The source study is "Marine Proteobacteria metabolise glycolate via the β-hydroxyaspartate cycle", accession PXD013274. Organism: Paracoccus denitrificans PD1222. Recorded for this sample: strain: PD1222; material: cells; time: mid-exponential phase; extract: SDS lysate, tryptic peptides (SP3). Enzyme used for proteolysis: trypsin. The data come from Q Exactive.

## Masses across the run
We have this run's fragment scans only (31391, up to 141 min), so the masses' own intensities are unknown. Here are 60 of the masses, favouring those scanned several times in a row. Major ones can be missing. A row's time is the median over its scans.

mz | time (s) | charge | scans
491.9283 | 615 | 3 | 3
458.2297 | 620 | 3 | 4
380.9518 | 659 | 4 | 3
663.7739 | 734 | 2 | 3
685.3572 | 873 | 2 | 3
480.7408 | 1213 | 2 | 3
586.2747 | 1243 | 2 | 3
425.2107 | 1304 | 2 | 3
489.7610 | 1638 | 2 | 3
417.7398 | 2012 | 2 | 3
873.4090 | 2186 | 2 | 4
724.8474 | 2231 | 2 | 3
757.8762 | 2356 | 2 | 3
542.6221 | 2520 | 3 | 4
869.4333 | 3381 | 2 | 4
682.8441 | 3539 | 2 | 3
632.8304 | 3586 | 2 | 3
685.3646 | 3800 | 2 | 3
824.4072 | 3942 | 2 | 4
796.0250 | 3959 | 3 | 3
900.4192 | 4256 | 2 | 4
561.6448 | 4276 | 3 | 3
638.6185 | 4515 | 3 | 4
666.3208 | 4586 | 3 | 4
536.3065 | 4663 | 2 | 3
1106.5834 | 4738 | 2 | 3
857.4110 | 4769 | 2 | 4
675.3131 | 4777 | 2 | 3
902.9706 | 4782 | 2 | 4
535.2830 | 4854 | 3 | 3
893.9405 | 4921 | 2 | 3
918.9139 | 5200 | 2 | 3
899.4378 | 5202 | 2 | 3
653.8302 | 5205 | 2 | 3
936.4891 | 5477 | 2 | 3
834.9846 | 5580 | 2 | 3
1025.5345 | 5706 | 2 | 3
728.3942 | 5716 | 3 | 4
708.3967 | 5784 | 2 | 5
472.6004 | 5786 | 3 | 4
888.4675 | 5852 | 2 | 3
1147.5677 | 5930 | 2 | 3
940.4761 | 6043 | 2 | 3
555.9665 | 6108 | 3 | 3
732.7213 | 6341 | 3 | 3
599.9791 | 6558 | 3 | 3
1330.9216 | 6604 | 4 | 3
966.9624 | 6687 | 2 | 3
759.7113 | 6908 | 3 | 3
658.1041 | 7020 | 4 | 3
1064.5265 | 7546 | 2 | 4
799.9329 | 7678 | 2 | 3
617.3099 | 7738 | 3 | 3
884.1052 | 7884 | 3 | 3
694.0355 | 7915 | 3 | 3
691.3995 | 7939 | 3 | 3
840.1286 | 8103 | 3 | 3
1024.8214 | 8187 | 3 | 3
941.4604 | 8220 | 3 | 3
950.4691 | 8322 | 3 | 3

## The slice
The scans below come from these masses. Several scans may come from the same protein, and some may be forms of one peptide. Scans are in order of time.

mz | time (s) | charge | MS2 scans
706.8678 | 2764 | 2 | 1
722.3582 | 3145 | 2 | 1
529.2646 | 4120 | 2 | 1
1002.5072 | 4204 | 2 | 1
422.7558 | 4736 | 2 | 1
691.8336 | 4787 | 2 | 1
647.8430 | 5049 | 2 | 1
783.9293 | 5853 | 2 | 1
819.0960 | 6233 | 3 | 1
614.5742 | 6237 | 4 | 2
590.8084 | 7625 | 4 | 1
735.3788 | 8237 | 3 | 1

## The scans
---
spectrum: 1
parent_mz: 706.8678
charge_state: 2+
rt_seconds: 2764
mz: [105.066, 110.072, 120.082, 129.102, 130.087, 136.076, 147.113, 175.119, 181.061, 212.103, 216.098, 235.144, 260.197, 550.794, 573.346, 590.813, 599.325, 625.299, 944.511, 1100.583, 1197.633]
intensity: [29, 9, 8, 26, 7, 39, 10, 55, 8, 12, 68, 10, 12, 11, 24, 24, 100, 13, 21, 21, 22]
Top hit: SQPPMIADELRR, probability 90%
Source protein: NYN domain-containing protein (Pden_1403, A1B1W0)
Ion assignments: 175.119 [y1]; 216.098 [b2]; 550.794 [y9(2+)]; 573.346 [y4]; 590.813 [y10-NH3(2+)]; 599.325 [y10(2+)]; 625.299 [PPMIAD internal]; 1100.583 [y9]; 1197.633 [y10]

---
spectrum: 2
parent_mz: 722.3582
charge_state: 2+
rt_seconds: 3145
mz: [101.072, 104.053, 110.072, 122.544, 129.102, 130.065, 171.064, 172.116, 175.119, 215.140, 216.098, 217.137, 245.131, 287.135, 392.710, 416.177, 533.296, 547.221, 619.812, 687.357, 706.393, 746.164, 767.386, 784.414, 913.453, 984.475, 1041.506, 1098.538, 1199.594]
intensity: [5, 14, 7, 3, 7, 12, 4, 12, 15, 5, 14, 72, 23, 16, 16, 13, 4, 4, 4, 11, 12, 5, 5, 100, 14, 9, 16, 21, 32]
Top hit: MITGGAEPPMGLNR, probability 99%
Source protein: aldehyde dehydrogenase (NAD(+)) (Pden_3211, A1B6Z8)
Ion assignments: 104.053 [imm. M]; 175.119 [y1]; 215.140 [IT internal]; 216.098 [TGG internal]; 217.137 [a2]; 245.131 [b2]; 287.135 [TGGA internal]; 392.710 [y7(2+)]; 687.357 [y6]; 767.386 [y7-NH3]; 784.414 [y7]; 913.453 [y8]; 984.475 [y9]; 1041.506 [y10]; 1098.538 [y11]; 1199.594 [y12]

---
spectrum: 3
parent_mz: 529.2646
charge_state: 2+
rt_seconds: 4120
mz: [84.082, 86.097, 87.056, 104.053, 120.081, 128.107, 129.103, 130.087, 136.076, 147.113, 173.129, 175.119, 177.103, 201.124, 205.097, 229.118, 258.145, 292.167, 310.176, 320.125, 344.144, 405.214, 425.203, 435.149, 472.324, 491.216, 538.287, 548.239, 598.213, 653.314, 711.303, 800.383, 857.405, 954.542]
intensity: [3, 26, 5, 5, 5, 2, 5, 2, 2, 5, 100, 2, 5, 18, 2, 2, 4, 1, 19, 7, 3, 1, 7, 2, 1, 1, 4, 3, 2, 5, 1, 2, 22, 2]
Top hit: SLGFDIDYK, probability 99%
Source protein: NYN domain-containing protein (Pden_1403, A1B1W0)
Ion assignments: 84.082 [imm. K-NH3]; 86.097 [imm. L/I]; 120.081 [imm. F]; 129.103 [y1-H2O]; 130.087 [y1-NH3]; 136.076 [imm. Y]; 147.113 [y1]; 173.129 [a2]; 177.103 [GF-CO internal]; 201.124 [b2]; 205.097 [GF internal]; 229.118 [DI internal]; 258.145 [b3]; 292.167 [y2-H2O]; 310.176 [y2]; 320.125 [GFD internal]; 344.144 [DID internal]; 405.214 [b4]; 425.203 [y3]; 491.216 [FDID internal]; 538.287 [y4]; 653.314 [y5]; 800.383 [y6]; 857.405 [y7]

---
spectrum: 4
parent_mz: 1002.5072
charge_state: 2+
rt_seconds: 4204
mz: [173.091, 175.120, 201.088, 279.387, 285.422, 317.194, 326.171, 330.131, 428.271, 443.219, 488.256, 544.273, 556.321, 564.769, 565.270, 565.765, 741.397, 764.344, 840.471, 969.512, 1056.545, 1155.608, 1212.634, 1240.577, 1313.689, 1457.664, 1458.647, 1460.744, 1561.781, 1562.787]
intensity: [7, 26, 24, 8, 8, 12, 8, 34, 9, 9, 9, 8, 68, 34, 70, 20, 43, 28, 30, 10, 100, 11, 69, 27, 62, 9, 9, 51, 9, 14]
Top hit: AEELTFTGVSEVGQPAAAAR, probability 99%
Source protein: aldehyde dehydrogenase (NAD(+)) (Pden_3211, A1B6Z8)
Ion assignments: 173.091 [a2]; 175.120 [y1]; 201.088 [b2]; 317.194 [y3]; 330.131 [b3]; 443.219 [b4]; 556.321 [y6]; 741.397 [y8]; 840.471 [y9]; 969.512 [y10]; 1056.545 [y11]; 1155.608 [y12]; 1212.634 [y13]; 1313.689 [y14]; 1460.744 [y15]; 1561.781 [y16]; 1562.787 [y16 M+1]

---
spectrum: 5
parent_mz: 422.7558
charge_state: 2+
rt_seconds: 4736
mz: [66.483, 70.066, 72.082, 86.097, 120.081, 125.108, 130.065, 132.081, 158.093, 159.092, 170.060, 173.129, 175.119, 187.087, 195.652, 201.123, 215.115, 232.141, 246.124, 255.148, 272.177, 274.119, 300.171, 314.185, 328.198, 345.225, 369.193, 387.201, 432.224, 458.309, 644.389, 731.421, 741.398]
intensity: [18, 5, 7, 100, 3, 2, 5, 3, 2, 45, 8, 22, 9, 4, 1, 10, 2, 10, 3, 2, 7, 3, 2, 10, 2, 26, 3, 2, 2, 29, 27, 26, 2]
Top hit: LSWLLGR, probability 98%
Source protein: Uncharacterized protein (Pden_3686, A1B8A9)
Ion assignments: 86.097 [imm. L/I]; 158.093 [y1-NH3]; 159.092 [imm. W]; 173.129 [a2]; 175.119 [y1]; 201.123 [b2]; 215.115 [y2-NH3]; 232.141 [y2]; 246.124 [SW-CO internal]; 272.177 [WL-CO internal]; 274.119 [SW internal]; 300.171 [WL internal]; 314.185 [y5-NH3(2+)]; 328.198 [y3-NH3]; 345.225 [y3]; 369.193 [b3-H2O]; 387.201 [b3]; 458.309 [y4]; 644.389 [y5]; 731.421 [y6]

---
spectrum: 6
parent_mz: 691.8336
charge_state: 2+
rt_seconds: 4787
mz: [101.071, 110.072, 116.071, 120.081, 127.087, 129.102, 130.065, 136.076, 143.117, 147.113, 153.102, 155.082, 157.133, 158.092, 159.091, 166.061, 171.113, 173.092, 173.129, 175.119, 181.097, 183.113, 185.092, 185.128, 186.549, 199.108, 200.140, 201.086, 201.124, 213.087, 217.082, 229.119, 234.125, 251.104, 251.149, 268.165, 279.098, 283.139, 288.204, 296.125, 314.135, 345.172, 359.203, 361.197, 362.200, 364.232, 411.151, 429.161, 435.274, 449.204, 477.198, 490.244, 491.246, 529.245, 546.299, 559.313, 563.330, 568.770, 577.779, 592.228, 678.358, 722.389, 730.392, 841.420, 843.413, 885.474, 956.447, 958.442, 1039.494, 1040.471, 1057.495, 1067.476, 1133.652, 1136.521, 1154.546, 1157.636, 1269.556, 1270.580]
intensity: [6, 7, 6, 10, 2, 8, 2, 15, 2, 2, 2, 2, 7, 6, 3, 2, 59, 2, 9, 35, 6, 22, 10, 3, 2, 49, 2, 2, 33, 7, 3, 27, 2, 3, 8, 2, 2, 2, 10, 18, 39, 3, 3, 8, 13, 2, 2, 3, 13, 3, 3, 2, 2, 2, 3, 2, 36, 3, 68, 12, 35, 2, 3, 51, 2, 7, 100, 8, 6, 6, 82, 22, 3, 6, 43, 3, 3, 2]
Top hit: LDPTDYDQFLR, probability 99%
Source protein: Uncharacterized protein (Pden_3686, A1B8A9)
Ion assignments: 101.071 [imm. Q]; 120.081 [imm. F]; 136.076 [imm. Y]; 158.092 [y1-NH3]; 171.113 [PT-CO internal]; 175.119 [y1]; 181.097 [PT-H2O internal]; 185.092 [DP-CO internal]; 199.108 [PT internal]; 201.124 [a2]; 213.087 [DP internal]; 217.082 [TD internal]; 229.119 [b2]; 251.104 [DY-CO internal]; 279.098 [DY internal]; 288.204 [y2]; 296.125 [DPT-H2O internal]; 314.135 [DPT internal]; 429.161 [DPTD internal]; 435.274 [y3]; 477.198 [PTDY internal]; 546.299 [y4-NH3]; 563.330 [y4]; 568.770 [y9-H2O(2+)]; 577.779 [y9(2+)]; 592.228 [PTDYD internal]; 678.358 [y5]; 841.420 [y6]; 956.447 [y7]; 1039.494 [y8-H2O]; 1040.471 [y8-NH3]; 1057.495 [y8]; 1154.546 [y9]

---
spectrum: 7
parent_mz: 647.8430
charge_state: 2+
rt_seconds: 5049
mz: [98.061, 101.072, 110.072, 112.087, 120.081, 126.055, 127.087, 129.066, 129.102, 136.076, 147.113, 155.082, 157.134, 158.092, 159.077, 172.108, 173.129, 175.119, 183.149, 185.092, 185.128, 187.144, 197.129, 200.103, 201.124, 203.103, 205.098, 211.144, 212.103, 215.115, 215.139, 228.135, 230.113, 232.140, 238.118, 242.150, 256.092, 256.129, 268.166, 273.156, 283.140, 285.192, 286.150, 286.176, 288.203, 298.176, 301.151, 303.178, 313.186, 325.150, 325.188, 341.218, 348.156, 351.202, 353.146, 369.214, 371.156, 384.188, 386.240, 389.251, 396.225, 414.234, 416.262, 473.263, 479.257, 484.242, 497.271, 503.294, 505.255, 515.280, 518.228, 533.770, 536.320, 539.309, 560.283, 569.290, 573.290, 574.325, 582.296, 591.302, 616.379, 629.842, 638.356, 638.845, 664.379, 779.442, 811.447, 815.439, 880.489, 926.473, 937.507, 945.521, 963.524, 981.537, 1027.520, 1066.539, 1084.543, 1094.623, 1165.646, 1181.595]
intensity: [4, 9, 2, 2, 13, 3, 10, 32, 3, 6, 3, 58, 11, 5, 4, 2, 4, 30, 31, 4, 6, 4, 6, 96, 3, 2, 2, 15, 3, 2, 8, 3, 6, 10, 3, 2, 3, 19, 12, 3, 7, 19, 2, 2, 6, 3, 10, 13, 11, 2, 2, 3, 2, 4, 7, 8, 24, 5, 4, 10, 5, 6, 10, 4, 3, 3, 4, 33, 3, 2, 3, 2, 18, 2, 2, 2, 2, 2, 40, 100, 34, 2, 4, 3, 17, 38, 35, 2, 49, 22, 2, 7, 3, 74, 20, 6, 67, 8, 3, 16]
Top hit: LPGTDFQFTIR, probability 99%
Source protein: Uncharacterized protein (Pden_3686, A1B8A9)
Ion assignments: 101.072 [imm. Q]; 112.087 [imm. R-NH3]; 120.081 [imm. F]; 158.092 [y1-NH3]; 175.119 [y1]; 183.149 [a2]; 211.144 [b2]; 238.118 [PGT-H2O internal]; 256.129 [PGT internal]; 268.166 [b3]; 288.203 [y2]; 341.218 [a4]; 351.202 [b4-H2O]; 369.214 [b4]; 371.156 [PGTD internal]; 389.251 [y3]; 484.242 [b5]; 505.255 [y8-H2O(2+)]; 518.228 [PGTDF internal]; 533.770 [y9-H2O(2+)]; 536.320 [y4]; 582.296 [y10-H2O(2+)]; 591.302 [y10(2+)]; 664.379 [y5]; 811.447 [y6]; 926.473 [y7]; 1027.520 [y8]; 1066.539 [y9-H2O]; 1084.543 [y9]; 1181.595 [y10]
Probable co-eluting peptide: GAALTTYLSLAGR/2 at m/z 647.36, with 129.066 [b2]; 200.103 [b3]; 232.140 [y2]; 303.178 [y3]; 313.186 [b4]; 414.234 [b5]; 416.262 [y4]; 503.294 [y5]; 515.280 [b6]; 616.379 [y6]; 779.442 [y7]; 880.489 [y8]; 981.537 [y9]; 1094.623 [y10]

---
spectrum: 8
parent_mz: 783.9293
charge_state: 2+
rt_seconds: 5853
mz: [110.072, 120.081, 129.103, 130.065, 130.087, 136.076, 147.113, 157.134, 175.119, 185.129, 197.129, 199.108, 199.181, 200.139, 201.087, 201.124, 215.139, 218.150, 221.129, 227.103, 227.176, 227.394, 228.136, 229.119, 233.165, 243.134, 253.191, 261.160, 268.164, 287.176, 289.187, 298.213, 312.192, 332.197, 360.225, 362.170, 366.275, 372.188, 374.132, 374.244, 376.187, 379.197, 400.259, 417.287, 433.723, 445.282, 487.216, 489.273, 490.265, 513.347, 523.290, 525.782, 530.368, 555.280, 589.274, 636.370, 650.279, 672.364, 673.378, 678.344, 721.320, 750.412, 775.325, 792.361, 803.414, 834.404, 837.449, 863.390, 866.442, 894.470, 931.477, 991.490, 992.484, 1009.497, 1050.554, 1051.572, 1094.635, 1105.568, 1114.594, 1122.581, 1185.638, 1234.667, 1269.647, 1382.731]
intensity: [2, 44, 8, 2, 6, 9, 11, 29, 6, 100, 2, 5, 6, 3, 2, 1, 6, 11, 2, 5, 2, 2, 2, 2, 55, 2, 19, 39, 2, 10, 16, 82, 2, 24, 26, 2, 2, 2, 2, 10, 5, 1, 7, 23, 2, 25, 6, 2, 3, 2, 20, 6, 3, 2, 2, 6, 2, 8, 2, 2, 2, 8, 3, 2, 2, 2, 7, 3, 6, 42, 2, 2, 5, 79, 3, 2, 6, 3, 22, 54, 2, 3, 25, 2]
Top hit: LALFIDGSNLYAAAK, probability 99%
Source protein: NYN domain-containing protein (Pden_1403, A1B1W0)
Ion assignments: 120.081 [imm. F]; 129.103 [y1-H2O]; 130.087 [y1-NH3]; 136.076 [imm. Y]; 147.113 [y1]; 157.134 [a2]; 185.129 [b2]; 200.139 [y2-H2O]; 201.124 [y2-NH3]; 218.150 [y2]; 228.136 [NL internal]; 229.119 [ID internal]; 233.165 [LF-CO internal]; 261.160 [LF internal]; 289.187 [y3]; 298.213 [b3]; 332.197 [ALF internal]; 360.225 [y4]; 372.188 [GSNL internal]; 374.132 [DGSN internal]; 374.244 [LFI internal]; 376.187 [FID internal]; 417.287 [a4]; 445.282 [b4]; 489.273 [LFID internal]; 523.290 [y5]; 636.370 [y6]; 750.412 [y7]; 837.449 [y8]; 894.470 [y9]; 991.490 [y10-H2O]; 1009.497 [y10]; 1122.581 [y11]; 1269.647 [y12]; 1382.731 [y13]
Probable co-eluting peptide: EPRPESGIIALAPTIMPGETIR/3 at m/z 783.43, with 175.119 [y1]; 227.103 [b2]; 672.364 [y6]; 803.414 [y7]; 866.442 [b8]; 1050.554 [b10]; 1114.594 [y10]; 1185.638 [y11]

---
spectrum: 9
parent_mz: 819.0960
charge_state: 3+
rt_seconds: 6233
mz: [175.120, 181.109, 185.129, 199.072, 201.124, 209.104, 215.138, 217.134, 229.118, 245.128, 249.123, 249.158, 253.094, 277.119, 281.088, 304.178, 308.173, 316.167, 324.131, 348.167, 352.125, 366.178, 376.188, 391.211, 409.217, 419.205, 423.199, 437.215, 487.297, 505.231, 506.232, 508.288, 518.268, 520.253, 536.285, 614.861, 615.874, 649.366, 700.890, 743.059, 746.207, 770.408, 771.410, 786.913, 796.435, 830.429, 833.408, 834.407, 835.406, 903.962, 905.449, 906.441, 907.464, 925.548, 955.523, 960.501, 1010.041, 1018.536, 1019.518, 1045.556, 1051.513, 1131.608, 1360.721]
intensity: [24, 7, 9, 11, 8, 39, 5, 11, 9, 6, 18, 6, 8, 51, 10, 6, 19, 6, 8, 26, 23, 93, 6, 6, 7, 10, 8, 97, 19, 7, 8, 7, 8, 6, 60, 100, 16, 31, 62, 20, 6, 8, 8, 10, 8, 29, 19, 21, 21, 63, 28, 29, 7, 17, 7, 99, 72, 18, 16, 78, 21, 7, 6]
Top hit: LDHAVLFSGDGDFRPLVEALQR, probability 99%
Source protein: NYN domain-containing protein (Pden_1403, A1B1W0)
Ion assignments: 175.120 [y1]; 181.109 [HA-CO internal]; 185.129 [AL internal]; 201.124 [a2]; 209.104 [HA internal]; 229.118 [b2]; 253.094 [DH internal]; 304.178 [FR internal]; 308.173 [HAV internal]; 324.131 [DHA internal]; 348.167 [b3-H2O]; 366.178 [b3]; 409.217 [a4]; 419.205 [b4-H2O]; 423.199 [DHAV internal]; 437.215 [b4]; 487.297 [y4]; 508.288 [a5]; 518.268 [b5-H2O]; 536.285 [b5]; 614.861 [y10(2+)]; 649.366 [b6]; 700.890 [y12(2+)]; 743.059 [y20(3+)]; 786.913 [y14(2+)]; 796.435 [b7]; 830.429 [y15(2+)]; 903.962 [y16(2+)]; 925.548 [y8]; 960.501 [y17(2+)]; 1010.041 [y18(2+)]; 1045.556 [y19(2+)]

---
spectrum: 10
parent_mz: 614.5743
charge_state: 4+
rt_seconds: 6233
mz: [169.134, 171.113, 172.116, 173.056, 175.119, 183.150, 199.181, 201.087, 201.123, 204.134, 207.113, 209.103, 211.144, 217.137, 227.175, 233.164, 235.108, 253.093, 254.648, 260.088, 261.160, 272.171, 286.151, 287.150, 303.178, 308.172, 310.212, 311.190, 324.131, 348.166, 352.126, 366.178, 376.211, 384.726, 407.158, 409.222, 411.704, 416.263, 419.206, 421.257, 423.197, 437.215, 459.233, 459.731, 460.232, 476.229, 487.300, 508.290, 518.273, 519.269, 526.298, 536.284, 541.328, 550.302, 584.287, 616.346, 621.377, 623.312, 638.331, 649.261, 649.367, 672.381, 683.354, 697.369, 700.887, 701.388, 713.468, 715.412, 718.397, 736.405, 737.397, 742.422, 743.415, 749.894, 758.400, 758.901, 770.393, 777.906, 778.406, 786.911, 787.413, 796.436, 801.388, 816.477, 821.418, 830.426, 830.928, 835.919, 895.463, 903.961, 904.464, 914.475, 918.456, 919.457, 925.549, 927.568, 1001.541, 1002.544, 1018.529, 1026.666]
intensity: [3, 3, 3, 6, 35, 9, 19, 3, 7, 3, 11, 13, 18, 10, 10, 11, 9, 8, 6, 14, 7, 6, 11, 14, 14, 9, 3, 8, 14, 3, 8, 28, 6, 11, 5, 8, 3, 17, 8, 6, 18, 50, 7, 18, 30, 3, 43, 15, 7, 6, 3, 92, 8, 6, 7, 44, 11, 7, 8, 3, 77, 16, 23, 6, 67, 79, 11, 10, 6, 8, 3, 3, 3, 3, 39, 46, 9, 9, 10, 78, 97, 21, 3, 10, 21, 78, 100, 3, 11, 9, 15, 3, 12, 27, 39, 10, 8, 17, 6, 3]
The same neutral mass as scan 9, in a different charge state and at about the same time. Recurring here: scan 9's b7, y1, y4, y8, y12(2+), y14(2+), y15(2+) and y16(2+).
Top hit: LDHAVLFSGDGDFRPLVEALQR, probability 99%
Source protein: NYN domain-containing protein (Pden_1403, A1B1W0)
Ion assignments: 171.113 [AV internal]; 173.056 [GD internal]; 175.119 [y1]; 183.150 [PL-CO internal]; 201.087 [EA internal]; 201.123 [a2]; 207.113 [FS-CO internal]; 209.103 [HA internal]; 211.144 [PL internal]; 233.164 [LF-CO internal]; 235.108 [FS internal]; 253.093 [DH internal]; 260.088 [SGD internal]; 261.160 [LF internal]; 286.151 [y2-NH3]; 303.178 [y2]; 308.172 [HAV internal]; 310.212 [PLV internal]; 324.131 [DHA internal]; 348.166 [b3-H2O]; 366.178 [b3]; 407.158 [FSGD internal]; 409.222 [a4]; 416.263 [y3]; 419.206 [b4-H2O]; 421.257 [HAVL internal]; 423.197 [DHAV internal]; 437.215 [b4]; 476.229 [GDFR internal]; 487.300 [y4]; 508.290 [a5]; 518.273 [b5-H2O]; 536.284 [b5]; 541.328 [y9(2+)]; 616.346 [y5]; 621.377 [a6]; 649.367 [b6]; 672.381 [y11(2+)]; 697.369 [y19(3+)]; 700.887 [y12(2+)]; 701.388 [y12(2+) M+1]; 715.412 [y6]; 749.894 [y13-NH3(2+)]; 758.400 [y13(2+)]; 758.901 [y13(2+) M+1]; 777.906 [y14-H2O(2+)]; 778.406 [y14-H2O(2+) M+1]; 786.911 [y14(2+)]; 787.413 [y14(2+) M+1]; 796.436 [b7]; 821.418 [y15-H2O(2+)]; 830.426 [y15(2+)]; 830.928 [y15(2+) M+1]; 903.961 [y16(2+)]; 904.464 [y16(2+) M+1]; 925.549 [y8]

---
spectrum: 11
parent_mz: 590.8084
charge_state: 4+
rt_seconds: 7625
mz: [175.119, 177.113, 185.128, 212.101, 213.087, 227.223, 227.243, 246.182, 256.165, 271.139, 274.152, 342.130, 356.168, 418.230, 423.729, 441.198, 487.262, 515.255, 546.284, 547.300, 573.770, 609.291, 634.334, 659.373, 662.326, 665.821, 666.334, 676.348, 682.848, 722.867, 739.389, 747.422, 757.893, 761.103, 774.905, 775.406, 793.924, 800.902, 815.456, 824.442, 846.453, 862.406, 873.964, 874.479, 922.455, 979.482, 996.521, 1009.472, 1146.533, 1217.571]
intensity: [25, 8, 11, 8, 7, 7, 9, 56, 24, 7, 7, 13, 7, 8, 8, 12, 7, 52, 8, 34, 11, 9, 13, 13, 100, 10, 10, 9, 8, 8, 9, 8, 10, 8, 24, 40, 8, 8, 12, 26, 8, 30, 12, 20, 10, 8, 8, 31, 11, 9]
Top hit: RADTAFLAALIAHFGEEPFQR, probability 99%
Source protein: Uncharacterized protein (Pden_3686, A1B8A9)
Ion assignments: 175.119 [y1]; 185.128 [LA internal]; 256.165 [LAA internal]; 274.152 [y4(2+)]; 423.729 [b8(2+)]; 487.262 [a5]; 515.255 [b5]; 547.300 [y4]; 573.770 [y9(2+)]; 609.291 [y10(2+)]; 634.334 [a6]; 662.326 [b6]; 665.821 [y11(2+)]; 676.348 [y5]; 757.893 [y13(2+)]; 775.406 [b7]; 846.453 [b8]; 862.406 [y7]; 1009.472 [y8]; 1146.533 [y9]; 1217.571 [y10]

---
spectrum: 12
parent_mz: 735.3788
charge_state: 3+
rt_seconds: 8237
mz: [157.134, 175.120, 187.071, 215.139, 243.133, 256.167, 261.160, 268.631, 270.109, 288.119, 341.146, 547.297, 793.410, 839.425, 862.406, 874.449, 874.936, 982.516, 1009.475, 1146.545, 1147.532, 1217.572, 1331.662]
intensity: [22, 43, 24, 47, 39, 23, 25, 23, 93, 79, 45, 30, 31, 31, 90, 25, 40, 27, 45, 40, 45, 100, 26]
Against scan 11, the neutral mass is about 156.09 Da lighter. Recurring here: scan 11's y1, y4, y7, y8 and y10.
Top hit: ADTAFLAALIAHFGEEPFQR, probability 90%
Source protein: Uncharacterized protein (Pden_3686, A1B8A9)
Ion assignments: 175.120 [y1]; 187.071 [b2]; 256.167 [LAA internal]; 261.160 [FL internal]; 270.109 [b3-H2O]; 288.119 [b3]; 341.146 [b4-H2O]; 547.297 [y4]; 793.410 [y14(2+)]; 862.406 [y7]; 1009.475 [y8]; 1217.572 [y10]

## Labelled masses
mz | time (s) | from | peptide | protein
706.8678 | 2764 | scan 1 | SQPPMIADELRR | NYN domain-containing protein (A1B1W0)
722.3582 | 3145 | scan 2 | MITGGAEPPMGLNR | aldehyde dehydrogenase (NAD(+)) (A1B6Z8)
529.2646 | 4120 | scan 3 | SLGFDIDYK | NYN domain-containing protein (A1B1W0)
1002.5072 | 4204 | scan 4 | AEELTFTGVSEVGQPAAAAR | aldehyde dehydrogenase (NAD(+)) (A1B6Z8)
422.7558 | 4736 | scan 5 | LSWLLGR | Uncharacterized protein (A1B8A9)
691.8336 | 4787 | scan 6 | LDPTDYDQFLR | Uncharacterized protein (A1B8A9)
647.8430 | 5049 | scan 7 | LPGTDFQFTIR | Uncharacterized protein (A1B8A9)
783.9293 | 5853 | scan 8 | LALFIDGSNLYAAAK | NYN domain-containing protein (A1B1W0)
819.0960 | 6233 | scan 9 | LDHAVLFSGDGDFRPLVEALQR | NYN domain-containing protein (A1B1W0)
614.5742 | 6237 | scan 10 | LDHAVLFSGDGDFRPLVEALQR | NYN domain-containing protein (A1B1W0)
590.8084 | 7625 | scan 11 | RADTAFLAALIAHFGEEPFQR | Uncharacterized protein (A1B8A9)
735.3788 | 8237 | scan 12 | ADTAFLAALIAHFGEEPFQR | Uncharacterized protein (A1B8A9)

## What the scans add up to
- Scans 1, 3, 8, 9 and 10: 4 peptides of NYN domain-containing protein (Pden_1403, A1B1W0). These scans cover residues 8-31, 111-132 and 145-156 of its 183 residues.
- Scans 2 and 4: 2 peptides of aldehyde dehydrogenase (NAD(+)) (Pden_3211, A1B6Z8). These scans cover residues 87-106 and 350-363 of its 477 residues.
- Scans 5, 6, 7, 11 and 12: 5 peptides of Uncharacterized protein (Pden_3686, A1B8A9). These scans cover residues 11-21, 46-66, 74-80 and 88-98 of its 137 residues.